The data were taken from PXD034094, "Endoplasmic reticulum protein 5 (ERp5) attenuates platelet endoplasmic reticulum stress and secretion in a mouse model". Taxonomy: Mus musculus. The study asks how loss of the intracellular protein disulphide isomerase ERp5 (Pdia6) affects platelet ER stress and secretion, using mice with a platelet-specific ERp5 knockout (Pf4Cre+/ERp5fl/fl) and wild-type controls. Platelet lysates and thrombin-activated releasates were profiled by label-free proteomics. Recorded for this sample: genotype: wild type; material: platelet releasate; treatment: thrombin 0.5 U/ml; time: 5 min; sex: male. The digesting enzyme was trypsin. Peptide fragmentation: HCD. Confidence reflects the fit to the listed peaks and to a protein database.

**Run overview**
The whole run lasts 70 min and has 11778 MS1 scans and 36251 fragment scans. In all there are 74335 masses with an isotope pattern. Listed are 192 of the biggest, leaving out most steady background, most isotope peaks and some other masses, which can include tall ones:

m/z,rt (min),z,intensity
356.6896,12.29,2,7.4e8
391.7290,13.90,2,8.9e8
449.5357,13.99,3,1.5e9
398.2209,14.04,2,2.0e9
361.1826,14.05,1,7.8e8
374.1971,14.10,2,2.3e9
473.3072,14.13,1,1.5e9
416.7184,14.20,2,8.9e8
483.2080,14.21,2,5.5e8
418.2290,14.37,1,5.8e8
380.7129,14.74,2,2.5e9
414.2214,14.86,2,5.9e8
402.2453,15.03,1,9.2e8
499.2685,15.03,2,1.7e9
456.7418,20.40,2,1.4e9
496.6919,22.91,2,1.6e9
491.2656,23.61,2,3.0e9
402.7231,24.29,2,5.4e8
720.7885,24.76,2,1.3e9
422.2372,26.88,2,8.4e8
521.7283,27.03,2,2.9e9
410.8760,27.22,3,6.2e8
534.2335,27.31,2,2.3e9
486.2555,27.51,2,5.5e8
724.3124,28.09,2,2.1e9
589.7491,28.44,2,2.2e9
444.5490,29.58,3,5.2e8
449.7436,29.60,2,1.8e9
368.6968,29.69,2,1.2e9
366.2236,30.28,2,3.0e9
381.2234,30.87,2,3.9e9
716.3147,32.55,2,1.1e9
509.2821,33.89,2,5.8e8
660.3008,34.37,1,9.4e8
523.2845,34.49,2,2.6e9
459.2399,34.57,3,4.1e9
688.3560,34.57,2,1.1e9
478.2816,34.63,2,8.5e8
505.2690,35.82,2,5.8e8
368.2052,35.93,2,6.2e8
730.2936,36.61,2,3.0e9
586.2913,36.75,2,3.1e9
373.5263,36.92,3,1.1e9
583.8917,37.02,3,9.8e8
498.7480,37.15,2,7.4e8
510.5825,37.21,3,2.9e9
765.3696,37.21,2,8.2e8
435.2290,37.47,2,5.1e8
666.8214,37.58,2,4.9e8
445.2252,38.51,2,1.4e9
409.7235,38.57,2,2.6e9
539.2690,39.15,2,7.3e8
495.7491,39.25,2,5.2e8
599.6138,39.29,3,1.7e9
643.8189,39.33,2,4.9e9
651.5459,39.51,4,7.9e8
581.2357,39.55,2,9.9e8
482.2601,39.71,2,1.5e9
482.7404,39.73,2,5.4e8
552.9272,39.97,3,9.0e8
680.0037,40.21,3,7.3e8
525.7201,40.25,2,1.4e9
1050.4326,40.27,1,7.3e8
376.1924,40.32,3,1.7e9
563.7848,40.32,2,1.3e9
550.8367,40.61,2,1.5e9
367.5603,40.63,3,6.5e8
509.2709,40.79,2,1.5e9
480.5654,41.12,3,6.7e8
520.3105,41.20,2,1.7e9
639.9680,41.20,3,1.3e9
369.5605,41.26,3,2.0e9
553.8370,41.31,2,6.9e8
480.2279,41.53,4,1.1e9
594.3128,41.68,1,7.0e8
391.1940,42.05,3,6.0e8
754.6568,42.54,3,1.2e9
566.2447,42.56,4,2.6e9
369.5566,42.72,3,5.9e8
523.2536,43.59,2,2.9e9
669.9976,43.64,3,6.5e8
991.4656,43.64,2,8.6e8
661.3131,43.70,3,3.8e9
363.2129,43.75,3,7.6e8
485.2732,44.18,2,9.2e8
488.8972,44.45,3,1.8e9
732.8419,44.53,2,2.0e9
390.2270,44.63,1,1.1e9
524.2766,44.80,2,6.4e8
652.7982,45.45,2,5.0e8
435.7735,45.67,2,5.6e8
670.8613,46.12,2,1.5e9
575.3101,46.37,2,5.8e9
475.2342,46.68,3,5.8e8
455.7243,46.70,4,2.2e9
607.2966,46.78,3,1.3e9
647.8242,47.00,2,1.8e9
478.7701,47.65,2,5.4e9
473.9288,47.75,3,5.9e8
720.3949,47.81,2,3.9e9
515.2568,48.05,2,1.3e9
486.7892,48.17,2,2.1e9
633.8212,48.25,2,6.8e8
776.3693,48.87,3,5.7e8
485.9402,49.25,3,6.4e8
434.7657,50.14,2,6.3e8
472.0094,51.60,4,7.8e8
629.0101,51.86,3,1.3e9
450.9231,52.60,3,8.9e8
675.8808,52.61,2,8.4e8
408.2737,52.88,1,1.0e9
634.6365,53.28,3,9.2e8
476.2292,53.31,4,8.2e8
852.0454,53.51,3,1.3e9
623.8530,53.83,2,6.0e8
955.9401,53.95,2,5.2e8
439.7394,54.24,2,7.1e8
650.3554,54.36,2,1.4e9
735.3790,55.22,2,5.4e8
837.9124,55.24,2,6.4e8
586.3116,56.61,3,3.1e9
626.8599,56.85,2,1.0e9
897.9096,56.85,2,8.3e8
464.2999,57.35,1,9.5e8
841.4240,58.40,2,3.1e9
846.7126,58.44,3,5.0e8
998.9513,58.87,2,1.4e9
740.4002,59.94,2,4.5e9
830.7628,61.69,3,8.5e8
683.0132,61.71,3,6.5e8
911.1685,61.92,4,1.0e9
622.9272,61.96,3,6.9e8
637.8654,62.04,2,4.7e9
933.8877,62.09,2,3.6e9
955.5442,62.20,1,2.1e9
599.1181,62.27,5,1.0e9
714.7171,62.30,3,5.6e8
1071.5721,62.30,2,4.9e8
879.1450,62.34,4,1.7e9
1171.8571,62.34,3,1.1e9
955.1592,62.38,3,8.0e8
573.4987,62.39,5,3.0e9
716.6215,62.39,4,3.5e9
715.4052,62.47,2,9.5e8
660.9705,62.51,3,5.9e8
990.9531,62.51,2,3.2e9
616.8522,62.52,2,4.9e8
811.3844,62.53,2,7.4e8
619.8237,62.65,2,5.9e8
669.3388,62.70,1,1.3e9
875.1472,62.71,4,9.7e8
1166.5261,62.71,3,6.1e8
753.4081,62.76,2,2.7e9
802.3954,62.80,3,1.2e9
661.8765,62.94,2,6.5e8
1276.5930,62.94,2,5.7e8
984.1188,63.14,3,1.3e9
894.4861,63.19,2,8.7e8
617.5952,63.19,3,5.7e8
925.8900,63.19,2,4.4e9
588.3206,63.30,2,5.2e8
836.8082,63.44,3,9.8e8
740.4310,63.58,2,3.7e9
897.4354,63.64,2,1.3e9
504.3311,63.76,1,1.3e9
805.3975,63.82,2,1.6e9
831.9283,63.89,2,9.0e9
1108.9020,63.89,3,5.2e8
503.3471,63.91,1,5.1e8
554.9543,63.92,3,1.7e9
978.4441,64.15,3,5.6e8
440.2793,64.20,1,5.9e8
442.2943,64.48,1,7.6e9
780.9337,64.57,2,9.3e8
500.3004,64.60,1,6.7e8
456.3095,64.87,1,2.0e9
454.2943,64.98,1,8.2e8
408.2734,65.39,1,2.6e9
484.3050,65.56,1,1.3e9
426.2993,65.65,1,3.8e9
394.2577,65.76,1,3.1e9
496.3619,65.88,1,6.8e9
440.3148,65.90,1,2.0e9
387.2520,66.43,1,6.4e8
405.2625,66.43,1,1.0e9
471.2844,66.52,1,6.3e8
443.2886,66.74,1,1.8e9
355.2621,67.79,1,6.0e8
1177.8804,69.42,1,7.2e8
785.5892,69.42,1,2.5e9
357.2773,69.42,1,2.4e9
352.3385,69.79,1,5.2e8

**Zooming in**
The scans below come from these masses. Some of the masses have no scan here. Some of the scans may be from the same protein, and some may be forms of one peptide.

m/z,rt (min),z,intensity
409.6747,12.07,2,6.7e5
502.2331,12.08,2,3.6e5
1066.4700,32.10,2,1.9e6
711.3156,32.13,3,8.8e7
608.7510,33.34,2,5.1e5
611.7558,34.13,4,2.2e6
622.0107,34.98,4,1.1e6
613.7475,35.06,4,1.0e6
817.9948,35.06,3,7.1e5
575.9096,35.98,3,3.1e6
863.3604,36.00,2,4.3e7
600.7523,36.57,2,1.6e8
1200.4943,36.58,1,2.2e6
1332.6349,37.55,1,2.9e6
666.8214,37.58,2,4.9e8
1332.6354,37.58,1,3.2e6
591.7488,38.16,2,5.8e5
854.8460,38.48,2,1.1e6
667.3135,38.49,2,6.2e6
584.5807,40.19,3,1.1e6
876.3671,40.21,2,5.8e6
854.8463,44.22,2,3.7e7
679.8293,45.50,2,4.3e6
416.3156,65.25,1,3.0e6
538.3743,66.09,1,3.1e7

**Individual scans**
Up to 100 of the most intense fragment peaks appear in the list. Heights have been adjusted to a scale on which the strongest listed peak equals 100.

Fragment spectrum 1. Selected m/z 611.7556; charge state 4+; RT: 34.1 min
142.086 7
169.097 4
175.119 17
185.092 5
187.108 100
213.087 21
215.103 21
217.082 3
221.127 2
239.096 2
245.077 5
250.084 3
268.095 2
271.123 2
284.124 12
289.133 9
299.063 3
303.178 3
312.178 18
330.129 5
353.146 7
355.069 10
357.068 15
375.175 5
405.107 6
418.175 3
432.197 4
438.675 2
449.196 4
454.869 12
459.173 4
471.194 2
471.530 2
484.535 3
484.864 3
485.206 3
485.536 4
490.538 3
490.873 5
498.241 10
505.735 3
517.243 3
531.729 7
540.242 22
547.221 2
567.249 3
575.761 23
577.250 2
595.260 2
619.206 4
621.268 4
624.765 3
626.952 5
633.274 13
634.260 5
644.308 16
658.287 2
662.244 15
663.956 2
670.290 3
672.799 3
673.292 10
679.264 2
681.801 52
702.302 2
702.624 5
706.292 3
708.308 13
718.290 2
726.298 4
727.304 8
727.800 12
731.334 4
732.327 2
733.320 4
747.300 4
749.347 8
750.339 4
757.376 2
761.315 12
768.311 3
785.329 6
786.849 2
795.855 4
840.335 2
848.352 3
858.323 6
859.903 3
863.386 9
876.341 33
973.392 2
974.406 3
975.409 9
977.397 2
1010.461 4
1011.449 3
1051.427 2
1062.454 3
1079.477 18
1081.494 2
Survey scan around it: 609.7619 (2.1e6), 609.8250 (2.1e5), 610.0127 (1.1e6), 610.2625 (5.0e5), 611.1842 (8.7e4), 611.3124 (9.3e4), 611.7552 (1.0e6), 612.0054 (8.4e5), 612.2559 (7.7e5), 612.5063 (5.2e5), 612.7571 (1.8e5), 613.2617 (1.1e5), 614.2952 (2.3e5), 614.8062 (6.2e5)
Peak identities: y_1 = 175.12 | y_2 = 312.18 | y_4 = 498.24 | y_6 = 749.35 | y_6(2+) = 375.18 | y_7 = 863.39 | y_7(2+) = 432.20 | y_8 = 1010.46 | y_8(2+) = 505.74 | y_10(2+) = 621.27 | y_12(3+) = 490.54 | b_2 = 215.10 | b_3 = 330.13 | b_4 = 459.17 | b_5 = 619.21 | b_6 = 747.30 | b_7 = 876.34 | b_7(2+) = 438.68 | b_8 = 975.41 | y_5-NH3 = 595.26 | y_6-H2O = 731.33 | y_6-NH3 = 732.33 | y_12-H2O(2+) = 726.30 | b_7-H2O = 858.32 | a_2 = 187.11 | a_7 = 848.35 | int. DEC[Carbamidomethyl] = 405.11 | int. EC[Carbamidomethyl]K = 418.18 | int. C[Carbamidomethyl]KEV = 517.24 | int. EC[Carbamidomethyl]KE = 547.22 | y_12(3+) M+1 = 490.87
Call: DVDEC[Carbamidomethyl]KEVP[Oxidation]DAC[Carbamidomethyl]FNHNGEHR (prob. 65%); else none of these (prob. 35%)

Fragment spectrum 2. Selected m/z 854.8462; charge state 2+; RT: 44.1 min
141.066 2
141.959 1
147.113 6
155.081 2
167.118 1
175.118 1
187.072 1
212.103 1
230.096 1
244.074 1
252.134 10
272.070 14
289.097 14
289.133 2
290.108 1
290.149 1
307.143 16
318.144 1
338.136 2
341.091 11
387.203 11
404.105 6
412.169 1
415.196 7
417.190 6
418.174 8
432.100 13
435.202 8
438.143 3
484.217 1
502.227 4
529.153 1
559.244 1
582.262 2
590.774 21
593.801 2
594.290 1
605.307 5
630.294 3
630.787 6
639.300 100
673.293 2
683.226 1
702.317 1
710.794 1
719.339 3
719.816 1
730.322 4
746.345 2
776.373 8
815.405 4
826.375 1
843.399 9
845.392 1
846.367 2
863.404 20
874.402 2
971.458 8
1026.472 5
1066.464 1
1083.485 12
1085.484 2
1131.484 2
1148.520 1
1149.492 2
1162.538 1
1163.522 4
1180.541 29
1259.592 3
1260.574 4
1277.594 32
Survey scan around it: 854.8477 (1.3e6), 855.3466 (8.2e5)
Peak identities: y_1 = 147.11 | y_2 = 307.14 | y_3 = 435.20 | y_5 = 605.31 | y_7 = 776.37 | y_8 = 863.40 | y_9 = 1026.47 | y_10 = 1083.49 | y_11 = 1180.54 | y_11(2+) = 590.77 | y_12 = 1277.59 | y_12(2+) = 639.30 | b_3 = 272.07 | b_4 = 432.10 | b_5 = 529.15 | b_7 = 683.23 | y_2-H2O = 289.13 | y_3-H2O = 417.19 | y_3-NH3 = 418.17 | y_6-NH3 = 702.32 | y_8-H2O = 845.39 | y_10-NH3 = 1066.46 | y_11-H2O = 1162.54 | y_11-NH3 = 1163.52 | y_11-NH3(2+) = 582.26 | y_12-H2O = 1259.59 | y_12-NH3 = 1260.57 | y_12-H2O(2+) = 630.29 | y_12-NH3(2+) = 630.79 | a_3 = 244.07 | a_4 = 404.11 | int. PG = 155.08 | int. PPG = 252.13 | int. QC[Carbamidomethyl] = 289.10 | int. PGY = 318.14 | int. PPGY = 415.20 | int. PPGYS = 502.23
Call: C[Pyro-carbamidomethyl]GAC[Carbamidomethyl]PPGYSGNGIQC[Carbamidomethyl]K (prob. 70%); else none of these (prob. 30%)

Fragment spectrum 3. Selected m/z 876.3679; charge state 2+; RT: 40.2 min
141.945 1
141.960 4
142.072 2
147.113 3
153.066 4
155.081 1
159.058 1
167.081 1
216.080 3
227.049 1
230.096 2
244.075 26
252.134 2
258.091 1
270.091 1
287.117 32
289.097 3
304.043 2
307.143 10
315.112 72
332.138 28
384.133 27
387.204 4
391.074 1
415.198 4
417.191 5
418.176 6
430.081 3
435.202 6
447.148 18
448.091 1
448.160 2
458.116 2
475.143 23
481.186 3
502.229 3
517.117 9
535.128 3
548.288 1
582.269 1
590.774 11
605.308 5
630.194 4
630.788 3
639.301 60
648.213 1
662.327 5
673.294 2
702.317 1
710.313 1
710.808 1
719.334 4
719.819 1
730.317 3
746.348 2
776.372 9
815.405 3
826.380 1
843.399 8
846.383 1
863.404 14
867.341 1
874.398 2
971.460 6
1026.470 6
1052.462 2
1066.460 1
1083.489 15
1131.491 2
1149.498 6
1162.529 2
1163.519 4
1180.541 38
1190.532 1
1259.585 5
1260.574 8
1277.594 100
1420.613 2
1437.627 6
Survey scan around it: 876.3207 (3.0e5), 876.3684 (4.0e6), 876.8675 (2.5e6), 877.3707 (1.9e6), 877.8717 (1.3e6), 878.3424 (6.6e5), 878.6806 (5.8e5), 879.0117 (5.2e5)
Peak identities: y_1 = 147.11 | y_2 = 307.14 | y_3 = 435.20 | y_4 = 548.29 | y_5 = 605.31 | y_7 = 776.37 | y_8 = 863.40 | y_9 = 1026.47 | y_10 = 1083.49 | y_11 = 1180.54 | y_11(2+) = 590.77 | y_12 = 1277.59 | y_12(2+) = 639.30 | y_13 = 1437.63 | b_2 = 244.08 | b_3 = 315.11 | b_4 = 475.14 | y_3-H2O = 417.19 | y_3-NH3 = 418.18 | y_6-NH3 = 702.32 | y_8-NH3 = 846.38 | y_10-NH3 = 1066.46 | y_11-H2O = 1162.53 | y_11-NH3 = 1163.52 | y_12-H2O = 1259.59 | y_12-NH3 = 1260.57 | y_12-NH3(2+) = 630.79 | y_13-H2O(2+) = 710.31 | y_13-NH3(2+) = 710.81 | a_1 = 159.06 | a_2 = 216.08 | a_3 = 287.12 | a_4 = 447.15 | int. PG = 155.08 | int. C[Carbamidomethyl]P-CO = 230.10 | int. PPG = 252.13 | int. C[Carbamidomethyl]P = 258.09 | int. QC[Carbamidomethyl] = 289.10 | int. PPGY = 415.20 | int. PPGYS = 502.23
Call: [Delta:H(2)C(2)]-C[Carbamidomethyl]GAC[Carbamidomethyl]PPGYSGNGIQC[Carbamidomethyl]K (prob. 85%); else none of these (prob. 15%)

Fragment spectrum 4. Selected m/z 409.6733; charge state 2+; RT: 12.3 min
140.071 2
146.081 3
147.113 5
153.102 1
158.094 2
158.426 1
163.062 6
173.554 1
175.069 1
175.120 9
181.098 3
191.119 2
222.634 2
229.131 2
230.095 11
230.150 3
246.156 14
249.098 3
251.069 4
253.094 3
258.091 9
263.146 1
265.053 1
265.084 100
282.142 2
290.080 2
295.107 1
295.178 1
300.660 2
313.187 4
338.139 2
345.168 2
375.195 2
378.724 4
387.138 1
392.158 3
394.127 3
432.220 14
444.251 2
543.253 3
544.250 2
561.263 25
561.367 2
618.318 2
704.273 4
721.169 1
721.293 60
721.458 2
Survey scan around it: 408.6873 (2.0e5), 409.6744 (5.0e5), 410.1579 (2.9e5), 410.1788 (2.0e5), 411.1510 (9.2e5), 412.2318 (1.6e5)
Peak identities: y_1 = 175.12 | y_2 = 246.16 | y_3 = 375.20 | y_4 = 432.22 | y_5 = 561.26 | y_6 = 721.29 | b_2 = 258.09 | b_3 = 387.14 | y_1-NH3 = 158.09 | y_2-NH3 = 229.13 | y_5-H2O = 543.25 | y_6-NH3 = 704.27 | a_2 = 230.10 | int. C[Carbamidomethyl]E = 290.08
Call: PC[Carbamidomethyl]EGEAR (prob. 90%)

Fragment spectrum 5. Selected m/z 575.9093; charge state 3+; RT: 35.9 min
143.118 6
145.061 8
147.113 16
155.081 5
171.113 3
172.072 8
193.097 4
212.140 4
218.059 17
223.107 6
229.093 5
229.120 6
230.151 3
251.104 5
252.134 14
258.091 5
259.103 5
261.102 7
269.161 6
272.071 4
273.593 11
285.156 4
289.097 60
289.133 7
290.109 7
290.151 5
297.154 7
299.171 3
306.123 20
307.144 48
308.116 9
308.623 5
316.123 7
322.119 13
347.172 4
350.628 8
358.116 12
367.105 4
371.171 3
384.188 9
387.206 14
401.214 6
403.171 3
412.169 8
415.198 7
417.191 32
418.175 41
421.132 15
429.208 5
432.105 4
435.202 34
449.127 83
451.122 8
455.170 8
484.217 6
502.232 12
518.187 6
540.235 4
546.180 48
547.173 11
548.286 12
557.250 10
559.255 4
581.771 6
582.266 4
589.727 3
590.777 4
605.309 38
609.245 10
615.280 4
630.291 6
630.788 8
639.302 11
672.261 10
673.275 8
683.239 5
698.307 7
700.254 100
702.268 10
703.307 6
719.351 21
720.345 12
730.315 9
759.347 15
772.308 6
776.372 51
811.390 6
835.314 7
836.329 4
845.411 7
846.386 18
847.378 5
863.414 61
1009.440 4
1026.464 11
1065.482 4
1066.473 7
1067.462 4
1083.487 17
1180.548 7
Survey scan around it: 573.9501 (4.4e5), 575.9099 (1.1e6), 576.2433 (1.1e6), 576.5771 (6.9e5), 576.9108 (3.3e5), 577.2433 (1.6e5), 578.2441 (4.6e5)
Relative to scan 3, the neutral mass is about 26.02 Da lighter. Recurring here: scan 3's y_4, y_5, y_7, y_9, y_10, y_11, y_11(2+) and y_12(2+). Moved by the same mass: that scan's b_2 to 218.06, b_3 to 289.10, b_4 to 449.13.
Peak identities: y_1 = 147.11 | y_2 = 307.14 | y_3 = 435.20 | y_4 = 548.29 | y_5 = 605.31 | y_6 = 719.35 | y_7 = 776.37 | y_9 = 1026.46 | y_10 = 1083.49 | y_11 = 1180.55 | y_11(2+) = 590.78 | y_12(2+) = 639.30 | b_2 = 218.06 | b_3 = 289.10 | b_4 = 449.13 | b_5 = 546.18 | b_7 = 700.25 | y_2-H2O = 289.13 | y_3-H2O = 417.19 | y_3-NH3 = 418.18 | y_7-NH3 = 759.35 | y_8-NH3 = 846.39 | y_9-NH3 = 1009.44 | y_10-H2O = 1065.48 | y_11-H2O(2+) = 581.77 | y_11-NH3(2+) = 582.27 | y_12-H2O(2+) = 630.29 | y_12-NH3(2+) = 630.79 | a_3 = 261.10 | a_4 = 421.13 | a_5 = 518.19 | a_7 = 672.26 | int. GI-CO = 143.12 | int. SG = 145.06 | int. PG = 155.08 | int. GI = 171.11 | int. GN = 172.07 | int. YS-CO = 223.11 | int. GNG = 229.09 | int. YS = 251.10 | int. PPG = 252.13 | int. C[Carbamidomethyl]P = 258.09 | int. SGN = 259.10 | int. NGI = 285.16 | int. GIQ = 299.17 | int. SGNG = 316.12 | int. PPGY = 415.20 | int. PPGYS = 502.23 | int. PPGYSG = 559.26
Call: C[Carbamidomethyl]GAC[Carbamidomethyl]PPGYSGNGIQC[Carbamidomethyl]K (prob. 99%)

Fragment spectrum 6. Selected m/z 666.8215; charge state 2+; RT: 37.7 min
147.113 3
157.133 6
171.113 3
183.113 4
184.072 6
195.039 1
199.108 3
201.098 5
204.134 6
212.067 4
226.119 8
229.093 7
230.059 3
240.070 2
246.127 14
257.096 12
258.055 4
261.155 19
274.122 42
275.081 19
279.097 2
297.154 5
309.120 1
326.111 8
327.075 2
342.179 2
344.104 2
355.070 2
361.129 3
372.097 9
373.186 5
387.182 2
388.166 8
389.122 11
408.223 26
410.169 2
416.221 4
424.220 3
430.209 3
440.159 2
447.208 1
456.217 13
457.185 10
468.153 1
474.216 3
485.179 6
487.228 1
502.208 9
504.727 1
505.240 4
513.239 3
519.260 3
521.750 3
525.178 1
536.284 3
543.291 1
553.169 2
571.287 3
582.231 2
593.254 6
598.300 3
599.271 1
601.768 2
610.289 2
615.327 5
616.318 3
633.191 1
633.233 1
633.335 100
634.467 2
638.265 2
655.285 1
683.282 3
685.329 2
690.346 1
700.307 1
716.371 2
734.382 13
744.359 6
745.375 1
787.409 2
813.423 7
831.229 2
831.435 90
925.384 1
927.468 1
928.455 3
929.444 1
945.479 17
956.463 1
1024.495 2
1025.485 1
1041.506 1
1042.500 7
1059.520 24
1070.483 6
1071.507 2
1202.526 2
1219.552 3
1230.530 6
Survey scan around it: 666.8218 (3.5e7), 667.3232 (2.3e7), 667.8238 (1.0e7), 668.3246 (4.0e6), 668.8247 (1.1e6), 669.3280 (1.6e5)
Peak identities: y_1 = 147.11 | y_2 = 204.13 | y_3 = 261.16 | y_4 = 408.22 | y_5 = 536.28 | y_6 = 633.34 | y_7 = 734.38 | y_8 = 831.44 | y_8(2+) = 416.22 | y_9 = 945.48 | y_10 = 1059.52 | y_11 = 1219.55 | b_2 = 274.12 | b_3 = 388.17 | b_4 = 502.21 | b_6 = 700.31 | y_5-NH3 = 519.26 | y_7-H2O = 716.37 | y_8-H2O = 813.42 | y_9-H2O = 927.47 | y_9-NH3 = 928.46 | y_10-H2O = 1041.51 | y_10-NH3 = 1042.50 | y_10-NH3(2+) = 521.75 | y_11-NH3 = 1202.53 | y_11-NH3(2+) = 601.77 | b_4-NH3 = 485.18 | b_5-NH3 = 582.23 | b_6-NH3 = 683.28 | a_2 = 246.13 | a_4 = 474.22 | int. PT-CO = 171.11 | int. PT = 199.11 | int. NN-CO = 201.10 | int. PQ = 226.12 | int. NN = 229.09 | int. C[Carbamidomethyl]N = 275.08 | int. PQF = 373.19 | int. C[Carbamidomethyl]NN = 389.12 | int. PTPQ = 424.22 | int. PQFG = 430.21 | int. PQFGG = 487.23 | int. PTPQF = 571.29
Call: LC[Carbamidomethyl]NNPTPQFGGK (prob. 99%)

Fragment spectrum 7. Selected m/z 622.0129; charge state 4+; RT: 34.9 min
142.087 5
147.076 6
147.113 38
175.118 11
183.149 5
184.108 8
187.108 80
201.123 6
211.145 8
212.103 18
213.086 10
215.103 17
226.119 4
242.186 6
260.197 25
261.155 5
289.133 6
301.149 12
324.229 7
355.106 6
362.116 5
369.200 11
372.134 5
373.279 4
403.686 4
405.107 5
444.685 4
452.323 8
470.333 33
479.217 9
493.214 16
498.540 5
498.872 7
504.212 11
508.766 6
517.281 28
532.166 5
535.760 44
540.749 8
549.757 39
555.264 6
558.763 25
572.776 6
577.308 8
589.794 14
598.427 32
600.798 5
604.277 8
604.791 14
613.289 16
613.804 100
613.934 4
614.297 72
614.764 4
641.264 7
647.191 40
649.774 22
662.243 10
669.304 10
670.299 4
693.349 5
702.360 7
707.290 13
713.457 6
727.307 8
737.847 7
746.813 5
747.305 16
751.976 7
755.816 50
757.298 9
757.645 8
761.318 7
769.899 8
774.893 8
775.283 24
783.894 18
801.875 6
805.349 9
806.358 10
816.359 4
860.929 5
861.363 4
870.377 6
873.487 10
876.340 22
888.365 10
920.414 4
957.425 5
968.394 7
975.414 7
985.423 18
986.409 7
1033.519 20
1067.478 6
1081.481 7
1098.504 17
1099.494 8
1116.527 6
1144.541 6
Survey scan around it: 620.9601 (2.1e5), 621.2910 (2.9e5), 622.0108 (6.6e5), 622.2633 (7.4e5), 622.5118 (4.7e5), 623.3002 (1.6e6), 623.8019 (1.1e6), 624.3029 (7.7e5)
Peak identities: y_1 = 175.12 | y_2 = 369.20 | y_4 = 555.26 | y_5 = 669.30 | y_6 = 806.36 | y_6(2+) = 403.69 | y_7 = 920.41 | y_8 = 1067.48 | y_10(2+) = 649.77 | y_11(2+) = 707.29 | y_12(2+) = 755.82 | y_12(3+) = 504.21 | y_13(2+) = 805.35 | y_18(3+) = 757.65 | b_2 = 215.10 | b_6 = 747.31 | b_7 = 876.34 | b_8 = 975.41 | y_10-NH3(2+) = 641.26 | y_12-H2O(2+) = 746.81 | y_14-NH3(2+) = 861.36 | a_2 = 187.11 | int. DEC[Carbamidomethyl] = 405.11
Call: DVDEC[Carbamidomethyl]KEVPDAC[Carbamidomethyl]FNHNGEH[Carbamidomethyl]R (prob. 70%); else none of these (prob. 30%)

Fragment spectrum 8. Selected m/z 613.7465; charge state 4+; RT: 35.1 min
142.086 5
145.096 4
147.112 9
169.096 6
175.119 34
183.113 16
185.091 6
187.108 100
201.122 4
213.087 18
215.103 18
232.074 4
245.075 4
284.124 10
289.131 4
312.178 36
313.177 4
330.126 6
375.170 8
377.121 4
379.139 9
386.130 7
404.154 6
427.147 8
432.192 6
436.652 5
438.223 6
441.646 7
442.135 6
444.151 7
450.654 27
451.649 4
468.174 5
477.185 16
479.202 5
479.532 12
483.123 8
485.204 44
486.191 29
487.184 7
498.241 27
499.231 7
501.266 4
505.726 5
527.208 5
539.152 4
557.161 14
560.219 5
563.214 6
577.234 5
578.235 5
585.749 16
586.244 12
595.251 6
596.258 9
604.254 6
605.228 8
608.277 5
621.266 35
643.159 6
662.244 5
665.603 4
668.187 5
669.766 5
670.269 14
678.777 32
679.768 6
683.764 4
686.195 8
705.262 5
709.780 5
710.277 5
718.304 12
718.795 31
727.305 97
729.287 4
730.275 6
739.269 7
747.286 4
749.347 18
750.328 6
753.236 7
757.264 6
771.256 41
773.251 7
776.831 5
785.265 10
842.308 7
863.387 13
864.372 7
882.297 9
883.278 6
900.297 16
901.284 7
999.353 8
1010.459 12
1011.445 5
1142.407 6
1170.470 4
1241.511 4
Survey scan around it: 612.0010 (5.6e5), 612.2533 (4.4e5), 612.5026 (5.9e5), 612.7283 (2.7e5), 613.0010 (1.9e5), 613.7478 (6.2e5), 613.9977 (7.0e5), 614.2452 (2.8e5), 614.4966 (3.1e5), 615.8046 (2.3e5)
Peak identities: y_1 = 175.12 | y_2 = 312.18 | y_4 = 498.24 | y_6 = 749.35 | y_6(2+) = 375.17 | y_7 = 863.39 | y_7(2+) = 432.19 | y_8 = 1010.46 | y_8(2+) = 505.73 | y_9 = 1170.47 | y_9(2+) = 585.75 | y_10 = 1241.51 | y_10(2+) = 621.27 | y_11(2+) = 678.78 | y_12(2+) = 727.31 | y_12(3+) = 485.20 | y_13(2+) = 776.83 | y_18(4+) = 560.22 | b_2 = 215.10 | b_3 = 330.13 | b_4 = 483.12 | b_5 = 643.16 | b_6 = 771.26 | b_6(2+) = 386.13 | b_7 = 900.30 | b_7(2+) = 450.65 | b_8 = 999.35 | y_5-NH3 = 595.25 | y_9-NH3(2+) = 577.23 | y_11-H2O(2+) = 669.77 | y_11-NH3(2+) = 670.27 | y_12-H2O(2+) = 718.30 | y_12-NH3(2+) = 718.80 | b_6-H2O = 753.24 | b_6-H2O(2+) = 377.12 | b_7-H2O = 882.30 | b_7-NH3 = 883.28 | b_7-H2O(2+) = 441.65 | b_7-NH3(2+) = 442.14 | a_2 = 187.11 | int. PD-CO = 185.09 | int. PD = 213.09 | int. AC[Carbamidomethyl] = 232.07 | int. PDA = 284.12 | int. C[Carbamidomethyl]K = 289.13 | int. PDAC[Carbamidomethyl] = 444.15 | int. DE[Cation:Al]C[Carbamidomethyl]K = 557.16 | int. PDAC[Carbamidomethyl]FN = 705.26
Call: DVDEC[Carbamidomethyl]KEVPDAC[Carbamidomethyl]FNHNGEHR, carrying an aluminium ion in place of three protons (+23.958 Da) at an undetermined site (prob. 90%)

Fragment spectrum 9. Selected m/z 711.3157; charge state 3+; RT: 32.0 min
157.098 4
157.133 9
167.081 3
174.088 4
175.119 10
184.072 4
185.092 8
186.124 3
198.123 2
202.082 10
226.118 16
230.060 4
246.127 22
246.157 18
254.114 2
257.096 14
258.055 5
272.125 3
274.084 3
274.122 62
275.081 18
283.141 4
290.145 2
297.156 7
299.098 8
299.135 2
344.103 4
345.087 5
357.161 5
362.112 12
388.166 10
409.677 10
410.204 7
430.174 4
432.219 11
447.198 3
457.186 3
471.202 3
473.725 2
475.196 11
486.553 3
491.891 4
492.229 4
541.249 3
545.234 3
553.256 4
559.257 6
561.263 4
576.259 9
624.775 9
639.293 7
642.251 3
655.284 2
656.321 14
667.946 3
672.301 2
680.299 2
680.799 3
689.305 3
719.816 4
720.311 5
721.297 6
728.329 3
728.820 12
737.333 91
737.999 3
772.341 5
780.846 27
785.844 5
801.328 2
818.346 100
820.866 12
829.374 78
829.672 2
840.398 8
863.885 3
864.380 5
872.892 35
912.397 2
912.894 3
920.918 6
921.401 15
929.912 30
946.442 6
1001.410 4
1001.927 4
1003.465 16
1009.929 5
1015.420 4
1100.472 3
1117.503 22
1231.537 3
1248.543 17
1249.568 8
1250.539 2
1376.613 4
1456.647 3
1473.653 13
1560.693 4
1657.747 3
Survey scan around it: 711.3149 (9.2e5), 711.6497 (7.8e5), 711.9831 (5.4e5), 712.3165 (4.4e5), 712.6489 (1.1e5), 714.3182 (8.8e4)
Relative to scan 4, the neutral mass is about 1313.59 Da heavier. Recurring here: scan 4's y_1, y_2, y_4, y_5 and y_6.
Peak identities: y_1 = 175.12 | y_2 = 246.16 | y_4 = 432.22 | y_5 = 561.26 | y_6 = 721.30 | y_7 = 818.35 | y_7(2+) = 409.68 | y_8 = 946.44 | y_8(2+) = 473.73 | y_9 = 1003.47 | y_10 = 1117.50 | y_10(2+) = 559.26 | y_11 = 1248.54 | y_11(2+) = 624.78 | y_12 = 1376.61 | y_13 = 1473.65 | y_13(2+) = 737.33 | y_14 = 1560.69 | y_14(2+) = 780.85 | y_15 = 1657.75 | y_15(2+) = 829.37 | y_16(2+) = 872.89 | y_17(2+) = 929.91 | y_18(2+) = 1009.93 | b_2 = 274.12 | b_3 = 388.17 | b_4 = 475.20 | b_9 = 1015.42 | y_5-H2O(2+) = 272.13 | y_7-NH3 = 801.33 | y_10-NH3 = 1100.47 | y_11-NH3 = 1231.54 | y_12-NH3(2+) = 680.30 | y_13-NH3 = 1456.65 | y_13-H2O(2+) = 728.33 | y_13-NH3(2+) = 728.82 | y_14-NH3(2+) = 772.34 | y_15-NH3(2+) = 820.87 | y_16-H2O(2+) = 863.89 | y_16-NH3(2+) = 864.38 | y_17-H2O(2+) = 920.92 | y_17-NH3(2+) = 921.40 | y_18-NH3(2+) = 1001.41 | b_4-H2O = 457.19 | b_6-NH3 = 642.25 | a_2 = 246.13 | int. SP-CO = 157.10 | int. SP-H2O = 167.08 | int. NS-CO = 174.09 | int. NS-H2O = 184.07 | int. SP = 185.09 | int. GK = 186.12 | int. PQ-CO = 198.12 | int. NS = 202.08 | int. PQ = 226.12 | int. C[Carbamidomethyl]N = 275.08 | int. NSP = 299.14 | int. C[Carbamidomethyl]NS-H2O = 344.10 | int. PQM = 357.16 | int. C[Carbamidomethyl]NS = 362.11 | int. PSPQ = 410.20 | int. PQMN = 471.20 | int. PSPQMN = 655.28 | int. PQMNGK = 656.32 | y_12-NH3(2+) M+1 = 680.80
Call: LC[Carbamidomethyl]NSPSPQMNGKPC[Carbamidomethyl]EGEAR (prob. 99%)

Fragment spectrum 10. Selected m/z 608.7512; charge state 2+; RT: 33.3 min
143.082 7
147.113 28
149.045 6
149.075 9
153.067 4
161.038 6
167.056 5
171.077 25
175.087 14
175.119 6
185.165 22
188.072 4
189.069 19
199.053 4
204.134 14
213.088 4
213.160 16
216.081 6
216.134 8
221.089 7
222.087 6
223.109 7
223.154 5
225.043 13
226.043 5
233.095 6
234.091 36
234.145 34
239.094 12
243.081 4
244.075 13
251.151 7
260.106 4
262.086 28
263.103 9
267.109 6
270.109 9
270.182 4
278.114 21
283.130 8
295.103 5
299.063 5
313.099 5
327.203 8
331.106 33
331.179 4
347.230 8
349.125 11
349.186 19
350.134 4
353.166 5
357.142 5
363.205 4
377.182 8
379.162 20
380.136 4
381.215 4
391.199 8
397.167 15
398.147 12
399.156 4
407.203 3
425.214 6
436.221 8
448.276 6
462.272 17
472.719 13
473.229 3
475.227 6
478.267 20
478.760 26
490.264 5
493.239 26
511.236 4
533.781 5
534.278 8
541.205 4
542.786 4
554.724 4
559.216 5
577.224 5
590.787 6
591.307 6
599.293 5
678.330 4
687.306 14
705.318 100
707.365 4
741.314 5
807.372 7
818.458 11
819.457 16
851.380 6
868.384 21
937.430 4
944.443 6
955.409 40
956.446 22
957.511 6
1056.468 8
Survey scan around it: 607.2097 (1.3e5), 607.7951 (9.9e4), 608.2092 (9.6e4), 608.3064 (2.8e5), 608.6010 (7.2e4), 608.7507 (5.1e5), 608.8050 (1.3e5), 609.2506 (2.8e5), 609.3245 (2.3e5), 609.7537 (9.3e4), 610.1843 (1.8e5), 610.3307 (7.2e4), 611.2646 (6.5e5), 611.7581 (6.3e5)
Peak identities: y_1 = 147.11 | y_2 = 349.19 | y_3 = 436.22 | y_4 = 493.24 | y_6 = 705.32 | y_6(2+) = 353.17 | y_7 = 868.38 | y_8 = 955.41 | y_9 = 1056.47 | b_2 = 262.09 | y_2-H2O = 331.18 | y_4-H2O = 475.23 | y_6-H2O = 687.31 | b_2-H2O = 244.08 | b_3-H2O = 331.11 | a_2 = 234.09 | int. PDG = 270.11 | int. PDGS = 357.14 | int. PDGSW[Oxidation] = 559.22
Call: C[Carbamidomethyl]TSYPDGSW[Oxidation]K (prob. 90%)

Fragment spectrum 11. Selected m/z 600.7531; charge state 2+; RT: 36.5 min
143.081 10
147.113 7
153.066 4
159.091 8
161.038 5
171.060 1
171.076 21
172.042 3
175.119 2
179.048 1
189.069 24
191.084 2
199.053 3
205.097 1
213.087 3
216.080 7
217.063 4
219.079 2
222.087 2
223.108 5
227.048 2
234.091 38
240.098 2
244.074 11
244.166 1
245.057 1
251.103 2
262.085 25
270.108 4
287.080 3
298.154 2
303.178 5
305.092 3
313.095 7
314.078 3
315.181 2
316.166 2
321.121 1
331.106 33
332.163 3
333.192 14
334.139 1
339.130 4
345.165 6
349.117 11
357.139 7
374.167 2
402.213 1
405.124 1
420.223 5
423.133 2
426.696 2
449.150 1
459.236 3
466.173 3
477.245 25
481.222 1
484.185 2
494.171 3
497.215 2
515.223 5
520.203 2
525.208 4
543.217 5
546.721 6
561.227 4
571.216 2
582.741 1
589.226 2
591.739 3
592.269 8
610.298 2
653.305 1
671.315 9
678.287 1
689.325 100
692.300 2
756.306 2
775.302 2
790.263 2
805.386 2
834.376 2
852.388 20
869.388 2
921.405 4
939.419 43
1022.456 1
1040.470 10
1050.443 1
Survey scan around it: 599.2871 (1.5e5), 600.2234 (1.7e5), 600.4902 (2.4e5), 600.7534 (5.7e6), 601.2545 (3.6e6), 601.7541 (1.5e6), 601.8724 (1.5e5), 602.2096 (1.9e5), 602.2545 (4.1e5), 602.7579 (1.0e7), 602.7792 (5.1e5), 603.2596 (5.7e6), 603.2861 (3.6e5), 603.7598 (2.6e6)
Against scan 10, the neutral mass is about 16.00 Da lighter. The peaks in common include that scan's b_2 and y_1. Shifted by that mass, divided by the ion's charge: that scan's y_2 to 333.19, y_3 to 420.22, y_4 to 477.25, y_6 to 689.33, y_6(2+) to 345.17.
Peak identities: y_1 = 147.11 | y_2 = 333.19 | y_3 = 420.22 | y_4 = 477.25 | y_5 = 592.27 | y_6 = 689.33 | y_6(2+) = 345.17 | y_7 = 852.39 | y_7(2+) = 426.70 | y_8 = 939.42 | y_9 = 1040.47 | b_2 = 262.09 | b_3 = 349.12 | y_2-H2O = 315.18 | y_2-NH3 = 316.17 | y_3-H2O = 402.21 | y_4-H2O = 459.24 | y_6-H2O = 671.32 | y_7-H2O = 834.38 | y_8-H2O = 921.41 | y_9-H2O = 1022.46 | b_2-H2O = 244.07 | b_3-H2O = 331.11 | b_4-H2O = 494.17 | a_2 = 234.09 | a_3 = 321.12 | int. PD = 213.09 | int. SY-CO = 223.11 | int. SY = 251.10 | int. PDG = 270.11 | int. PDGS = 357.14 | int. PDGSW = 543.22 | Imm-W = 159.09
Call: C[Carbamidomethyl]TSYPDGSWK (prob. 99%)

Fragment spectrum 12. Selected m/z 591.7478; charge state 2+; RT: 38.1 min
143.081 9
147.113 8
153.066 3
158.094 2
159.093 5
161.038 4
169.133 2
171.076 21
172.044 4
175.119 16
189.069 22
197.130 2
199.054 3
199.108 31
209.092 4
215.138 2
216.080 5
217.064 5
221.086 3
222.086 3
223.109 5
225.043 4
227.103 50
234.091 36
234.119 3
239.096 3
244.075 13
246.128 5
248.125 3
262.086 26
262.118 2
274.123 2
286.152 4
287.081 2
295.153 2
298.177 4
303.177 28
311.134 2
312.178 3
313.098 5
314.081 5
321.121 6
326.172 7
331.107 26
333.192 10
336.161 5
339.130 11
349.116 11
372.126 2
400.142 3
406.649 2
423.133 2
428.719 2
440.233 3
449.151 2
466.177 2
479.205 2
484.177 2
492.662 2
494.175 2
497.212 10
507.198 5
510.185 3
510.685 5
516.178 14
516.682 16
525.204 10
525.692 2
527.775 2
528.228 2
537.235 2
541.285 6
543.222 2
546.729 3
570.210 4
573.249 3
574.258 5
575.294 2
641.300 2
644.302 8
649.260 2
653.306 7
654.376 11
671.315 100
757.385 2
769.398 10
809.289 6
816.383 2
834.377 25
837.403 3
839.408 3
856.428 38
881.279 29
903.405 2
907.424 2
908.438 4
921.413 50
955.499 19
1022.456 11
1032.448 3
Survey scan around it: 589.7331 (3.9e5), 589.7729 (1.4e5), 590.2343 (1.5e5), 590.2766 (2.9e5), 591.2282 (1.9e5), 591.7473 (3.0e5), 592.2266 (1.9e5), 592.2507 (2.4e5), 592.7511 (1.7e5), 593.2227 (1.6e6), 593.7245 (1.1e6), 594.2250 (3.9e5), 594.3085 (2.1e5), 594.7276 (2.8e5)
Compared with scan 11, the neutral mass is about 18.01 Da lighter. The peaks in common include that scan's b_2, b_3, y_1 and y_2. Moved by the same mass, divided by the ion's charge: that scan's y_5 to 574.26, y_6 to 671.32, y_6(2+) to 336.16, y_7 to 834.38, y_8 to 921.41.
Peak identities: y_1 = 147.11 | y_2 = 333.19 | y_5 = 574.26 | y_6 = 671.32 | y_6(2+) = 336.16 | y_7 = 834.38 | y_8 = 921.41 | y_9 = 1022.46 | b_2 = 262.09 | b_3 = 349.12 | y_6-H2O = 653.31 | y_8-H2O = 903.41 | b_2-H2O = 244.08 | b_3-H2O = 331.11 | b_4-H2O = 494.18 | a_2 = 234.09 | a_3 = 321.12 | int. PD[Dehydrated]GS = 339.13 | Imm-W = 159.09
Call: C[Carbamidomethyl]TSYPD[Dehydrated]GSWK (prob. 55%); else C[Carbamidomethyl]TSYPDGS[Dehydrated]WK (prob. 35%)
Same sequence; the site is what is uncertain.

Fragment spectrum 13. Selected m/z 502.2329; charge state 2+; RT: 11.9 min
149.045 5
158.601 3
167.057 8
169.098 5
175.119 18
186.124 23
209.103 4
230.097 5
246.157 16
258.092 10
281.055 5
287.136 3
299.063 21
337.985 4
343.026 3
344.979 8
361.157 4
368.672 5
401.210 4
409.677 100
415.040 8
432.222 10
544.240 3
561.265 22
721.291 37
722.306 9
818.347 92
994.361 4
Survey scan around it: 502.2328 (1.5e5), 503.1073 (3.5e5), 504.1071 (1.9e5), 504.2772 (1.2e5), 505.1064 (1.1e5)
Relative to scan 4, this peptide measures about 185.12 Da heavier. The peaks in common include scan 4's y_1, y_2, y_4, y_5 and y_6.
Peak identities: y_1 = 175.12 | y_2 = 246.16 | y_4 = 432.22 | y_5 = 561.27 | y_6 = 721.29 | y_6(2+) = 361.16 | y_7 = 818.35 | y_7(2+) = 409.68 | b_2 = 186.12 | y_5-NH3 = 544.24 | b_2-NH3 = 169.10 | int. PC[Carbamidomethyl]-CO = 230.10 | int. PC[Carbamidomethyl] = 258.09
Call: GKPC[Carbamidomethyl]EGEAR (prob. 99%)

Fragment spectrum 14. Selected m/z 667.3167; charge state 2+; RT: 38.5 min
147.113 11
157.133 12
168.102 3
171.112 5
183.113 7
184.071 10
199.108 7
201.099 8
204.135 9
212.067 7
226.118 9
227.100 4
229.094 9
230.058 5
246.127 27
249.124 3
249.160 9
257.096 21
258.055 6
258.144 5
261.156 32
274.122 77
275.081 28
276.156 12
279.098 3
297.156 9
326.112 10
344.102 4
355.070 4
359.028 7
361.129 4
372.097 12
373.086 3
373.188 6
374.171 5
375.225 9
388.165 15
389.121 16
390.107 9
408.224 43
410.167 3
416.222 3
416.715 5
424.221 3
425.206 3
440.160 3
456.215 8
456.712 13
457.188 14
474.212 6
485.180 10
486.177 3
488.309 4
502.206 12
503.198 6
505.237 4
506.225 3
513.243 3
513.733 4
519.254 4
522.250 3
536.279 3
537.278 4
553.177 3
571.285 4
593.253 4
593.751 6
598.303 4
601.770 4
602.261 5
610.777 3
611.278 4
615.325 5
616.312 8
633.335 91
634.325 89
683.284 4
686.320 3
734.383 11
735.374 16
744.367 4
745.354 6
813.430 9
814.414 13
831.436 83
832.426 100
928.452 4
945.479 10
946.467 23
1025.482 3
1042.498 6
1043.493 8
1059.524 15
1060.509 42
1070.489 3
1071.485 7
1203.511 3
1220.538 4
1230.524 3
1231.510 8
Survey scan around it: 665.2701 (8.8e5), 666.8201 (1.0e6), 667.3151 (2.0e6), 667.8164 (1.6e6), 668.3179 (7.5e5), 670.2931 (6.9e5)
Relative to scan 6, this peptide measures about 0.99 Da heavier. Recurring here: that scan's y_2, y_3, y_4, y_5, y_6, y_7, y_8 and y_8(2+). Moved by the same mass: scan 6's y_9 to 946.47, y_10 to 1060.51, y_11 to 1220.54.
Peak identities: y_1 = 147.11 | y_2 = 204.14 | y_3 = 261.16 | y_4 = 408.22 | y_5 = 536.28 | y_6 = 633.34 | y_7 = 734.38 | y_8 = 831.44 | y_8(2+) = 416.22 | y_9 = 946.47 | y_10 = 1060.51 | y_11 = 1220.54 | y_11(2+) = 610.78 | b_2 = 274.12 | b_3 = 388.17 | y_5-NH3 = 519.25 | y_6-NH3 = 616.31 | y_8-H2O = 813.43 | y_8-NH3 = 814.41 | y_9-H2O = 928.45 | y_10-H2O = 1042.50 | y_11-NH3 = 1203.51 | y_11-H2O(2+) = 601.77 | y_11-NH3(2+) = 602.26 | b_4-H2O = 485.18 | b_6-H2O = 683.28 | a_2 = 246.13 | int. PT-CO = 171.11 | int. PT = 199.11 | int. PQ = 226.12 | int. C[Carbamidomethyl]N = 275.08 | int. PQF = 373.19 | int. C[Carbamidomethyl]NN[Deamidated] = 390.11 | int. PTPQ = 424.22 | int. PTPQF = 571.29 | y_11(2+) M+1 = 611.28 | y_10-H2O M+1 = 1043.49
Call: LC[Carbamidomethyl]NN[Deamidated]PTPQFGGK (prob. 95%)

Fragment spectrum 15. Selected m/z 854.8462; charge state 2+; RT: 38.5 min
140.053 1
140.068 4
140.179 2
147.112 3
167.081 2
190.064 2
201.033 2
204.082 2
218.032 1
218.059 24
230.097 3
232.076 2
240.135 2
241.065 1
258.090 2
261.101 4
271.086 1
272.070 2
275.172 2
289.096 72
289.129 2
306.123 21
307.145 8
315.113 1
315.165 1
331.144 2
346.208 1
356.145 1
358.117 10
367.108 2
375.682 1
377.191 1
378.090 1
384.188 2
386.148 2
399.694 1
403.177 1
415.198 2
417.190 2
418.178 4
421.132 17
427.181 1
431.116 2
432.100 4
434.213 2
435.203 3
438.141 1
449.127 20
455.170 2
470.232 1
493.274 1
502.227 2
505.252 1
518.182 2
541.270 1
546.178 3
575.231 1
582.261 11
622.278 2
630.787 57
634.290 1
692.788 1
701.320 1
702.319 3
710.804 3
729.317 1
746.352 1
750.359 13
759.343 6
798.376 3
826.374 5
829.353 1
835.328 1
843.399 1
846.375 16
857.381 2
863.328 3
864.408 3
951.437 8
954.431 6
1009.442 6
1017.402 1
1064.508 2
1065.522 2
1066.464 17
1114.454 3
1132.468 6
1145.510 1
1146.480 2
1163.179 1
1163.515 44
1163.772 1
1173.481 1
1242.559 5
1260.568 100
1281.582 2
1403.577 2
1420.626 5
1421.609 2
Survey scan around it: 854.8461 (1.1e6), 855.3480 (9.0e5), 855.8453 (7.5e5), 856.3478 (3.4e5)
Relative to scan 5, the neutral mass is about 17.03 Da lighter. Shared peaks include that scan's b_2, b_3, b_4, b_5, y_1, y_2 and y_3. Moved by the same mass: scan 5's y_6 to 702.32, y_7 to 759.34, y_9 to 1009.44, y_10 to 1066.46, y_11 to 1163.52.
Peak identities: y_1 = 147.11 | y_2 = 307.15 | y_3 = 435.20 | y_6 = 702.32 | y_7 = 759.34 | y_8 = 846.38 | y_9 = 1009.44 | y_10 = 1066.46 | y_11 = 1163.52 | y_11(2+) = 582.26 | y_12 = 1260.57 | y_12(2+) = 630.79 | y_13(2+) = 710.80 | b_2 = 218.06 | b_3 = 289.10 | b_4 = 449.13 | b_5 = 546.18 | y_3-H2O = 417.19 | y_3-NH3 = 418.18 | y_8-NH3 = 829.35 | y_11-H2O = 1145.51 | y_11-NH3 = 1146.48 | y_12-H2O = 1242.56 | y_12-NH3(2+) = 622.28 | y_13-NH3 = 1403.58 | b_3-H2O = 271.09 | b_4-H2O = 431.12 | a_2 = 190.06 | a_3 = 261.10 | a_4 = 421.13 | a_5 = 518.18 | int. AC[Carbamidomethyl]-CO = 204.08 | int. C[Carbamidomethyl]P-CO = 230.10 | int. AC[Carbamidomethyl] = 232.08 | int. C[Carbamidomethyl]P = 258.09 | int. GAC[Carbamidomethyl]P = 386.15 | int. PPGY = 415.20 | int. PPGYS = 502.23
Call: C[Carbamidomethyl]GAC[Carbamidomethyl]PPGYSGN[Ammonia-loss]GIQC[Carbamidomethyl]K (prob. 70%); else none of these (prob. 30%)

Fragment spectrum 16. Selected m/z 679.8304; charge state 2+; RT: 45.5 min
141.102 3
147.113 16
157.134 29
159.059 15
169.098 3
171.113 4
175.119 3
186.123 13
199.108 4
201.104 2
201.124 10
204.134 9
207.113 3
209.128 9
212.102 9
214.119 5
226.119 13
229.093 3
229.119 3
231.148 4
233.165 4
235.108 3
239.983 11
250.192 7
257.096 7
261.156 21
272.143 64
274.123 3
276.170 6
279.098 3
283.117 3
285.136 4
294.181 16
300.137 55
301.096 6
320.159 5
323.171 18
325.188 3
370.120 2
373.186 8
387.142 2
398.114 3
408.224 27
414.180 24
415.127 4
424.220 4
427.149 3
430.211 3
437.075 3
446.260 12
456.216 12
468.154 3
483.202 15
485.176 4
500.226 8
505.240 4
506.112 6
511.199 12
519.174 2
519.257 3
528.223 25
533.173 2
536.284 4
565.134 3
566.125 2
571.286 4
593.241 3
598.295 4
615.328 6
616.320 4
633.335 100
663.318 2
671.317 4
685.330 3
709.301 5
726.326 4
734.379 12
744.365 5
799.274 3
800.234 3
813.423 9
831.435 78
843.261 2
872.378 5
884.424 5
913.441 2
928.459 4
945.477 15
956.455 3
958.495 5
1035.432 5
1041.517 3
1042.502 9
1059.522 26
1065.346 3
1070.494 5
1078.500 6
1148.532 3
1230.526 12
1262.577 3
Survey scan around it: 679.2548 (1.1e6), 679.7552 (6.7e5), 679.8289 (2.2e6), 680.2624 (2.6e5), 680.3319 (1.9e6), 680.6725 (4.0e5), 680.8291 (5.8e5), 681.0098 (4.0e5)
Relative to scan 6, the neutral mass is about 26.02 Da heavier. The peaks in common include scan 6's y_3, y_4, y_5, y_6, y_7, y_8, y_9 and y_10. Shifted by that mass: scan 6's b_2 to 300.14, b_3 to 414.18, b_4 to 528.22, b_6 to 726.33.
Peak identities: y_1 = 147.11 | y_2 = 204.13 | y_3 = 261.16 | y_4 = 408.22 | y_5 = 536.28 | y_6 = 633.34 | y_7 = 734.38 | y_8 = 831.44 | y_9 = 945.48 | y_10 = 1059.52 | b_2 = 300.14 | b_3 = 414.18 | b_4 = 528.22 | b_6 = 726.33 | y_2-H2O = 186.12 | y_5-NH3 = 519.26 | y_8-H2O = 813.42 | y_9-NH3 = 928.46 | y_10-H2O = 1041.52 | y_10-NH3 = 1042.50 | b_4-NH3 = 511.20 | b_6-NH3 = 709.30 | a_2 = 272.14 | a_4 = 500.23 | parent-NH3(2+) = 671.32 | int. PT-CO = 171.11 | int. PT = 199.11 | int. NP = 212.10 | int. PQ = 226.12 | int. NN = 229.09 | int. PQF = 373.19 | int. PTPQ = 424.22 | int. PQFG = 430.21 | int. PTPQF = 571.29
Call: [Delta:H(2)C(2)]-LC[Carbamidomethyl]NNPTPQFGGK (prob. 90%)

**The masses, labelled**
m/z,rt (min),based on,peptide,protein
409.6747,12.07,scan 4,PC[Carbamidomethyl]EGEAR,Thbs1
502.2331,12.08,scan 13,GKPC[Carbamidomethyl]EGEAR,Thbs1
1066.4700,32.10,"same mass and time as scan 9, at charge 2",LC[Carbamidomethyl]NSPSPQMNGKPC[Carbamidomethyl]EGEAR,Thbs1
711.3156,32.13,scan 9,LC[Carbamidomethyl]NSPSPQMNGKPC[Carbamidomethyl]EGEAR,Thbs1
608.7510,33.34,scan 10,C[Carbamidomethyl]TSYPDGSW[Oxidation]K,Thbs1
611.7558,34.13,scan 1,DVDEC[Carbamidomethyl]KEVP[Oxidation]DAC[Carbamidomethyl]FNHNGEHR (uncertain),"Thbs1, if the peptide is right"
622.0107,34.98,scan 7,DVDEC[Carbamidomethyl]KEVPDAC[Carbamidomethyl]FNHNGEH[Carbamidomethyl]R (uncertain),"Thbs1, if the peptide is right"
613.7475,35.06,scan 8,"DVDEC[Carbamidomethyl]KEVPDAC[Carbamidomethyl]FNHNGEHR, carrying an aluminium ion in place of three protons (+23.958 Da) at an undetermined site",Thbs1
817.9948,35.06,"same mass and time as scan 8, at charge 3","DVDEC[Carbamidomethyl]KEVPDAC[Carbamidomethyl]FNHNGEHR and an aluminium ion in place of three protons (+23.958 Da), position not fixed by the fragments",Thbs1
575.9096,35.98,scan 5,C[Carbamidomethyl]GAC[Carbamidomethyl]PPGYSGNGIQC[Carbamidomethyl]K,Thbs1
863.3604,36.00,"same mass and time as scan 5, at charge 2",C[Carbamidomethyl]GAC[Carbamidomethyl]PPGYSGNGIQC[Carbamidomethyl]K,Thbs1
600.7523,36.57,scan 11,C[Carbamidomethyl]TSYPDGSWK,Thbs1
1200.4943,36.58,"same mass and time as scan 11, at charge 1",C[Carbamidomethyl]TSYPDGSWK,Thbs1
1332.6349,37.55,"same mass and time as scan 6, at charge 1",LC[Carbamidomethyl]NNPTPQFGGK,Thbs1
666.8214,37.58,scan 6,LC[Carbamidomethyl]NNPTPQFGGK,Thbs1
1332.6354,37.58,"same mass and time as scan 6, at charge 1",LC[Carbamidomethyl]NNPTPQFGGK,Thbs1
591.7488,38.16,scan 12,C[Carbamidomethyl]TSYPD[Dehydrated]GSWK (site uncertain),Thbs1
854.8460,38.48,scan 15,C[Carbamidomethyl]GAC[Carbamidomethyl]PPGYSGN[Ammonia-loss]GIQC[Carbamidomethyl]K (uncertain),"Thbs1, if the peptide is right"
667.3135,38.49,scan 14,LC[Carbamidomethyl]NN[Deamidated]PTPQFGGK,Thbs1
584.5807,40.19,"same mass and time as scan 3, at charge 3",[Delta:H(2)C(2)]-C[Carbamidomethyl]GAC[Carbamidomethyl]PPGYSGNGIQC[Carbamidomethyl]K,Thbs1
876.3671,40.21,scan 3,[Delta:H(2)C(2)]-C[Carbamidomethyl]GAC[Carbamidomethyl]PPGYSGNGIQC[Carbamidomethyl]K,Thbs1
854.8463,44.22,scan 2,C[Pyro-carbamidomethyl]GAC[Carbamidomethyl]PPGYSGNGIQC[Carbamidomethyl]K (uncertain),"Thbs1, if the peptide is right"
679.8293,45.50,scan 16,[Delta:H(2)C(2)]-LC[Carbamidomethyl]NNPTPQFGGK,Thbs1
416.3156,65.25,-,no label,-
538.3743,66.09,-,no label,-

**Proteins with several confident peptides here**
- Scans 3, 4, 5, 6, 8, 9, 10, 11, 12, 13, 14 and 16: 7 peptides of Thrombospondin-1 (Thbs1, P35441). These scans cover residues 461-479, 518-529 and 562-607 of its 1170 residues. Scans 1, 2, 7 and 15 may belong here too.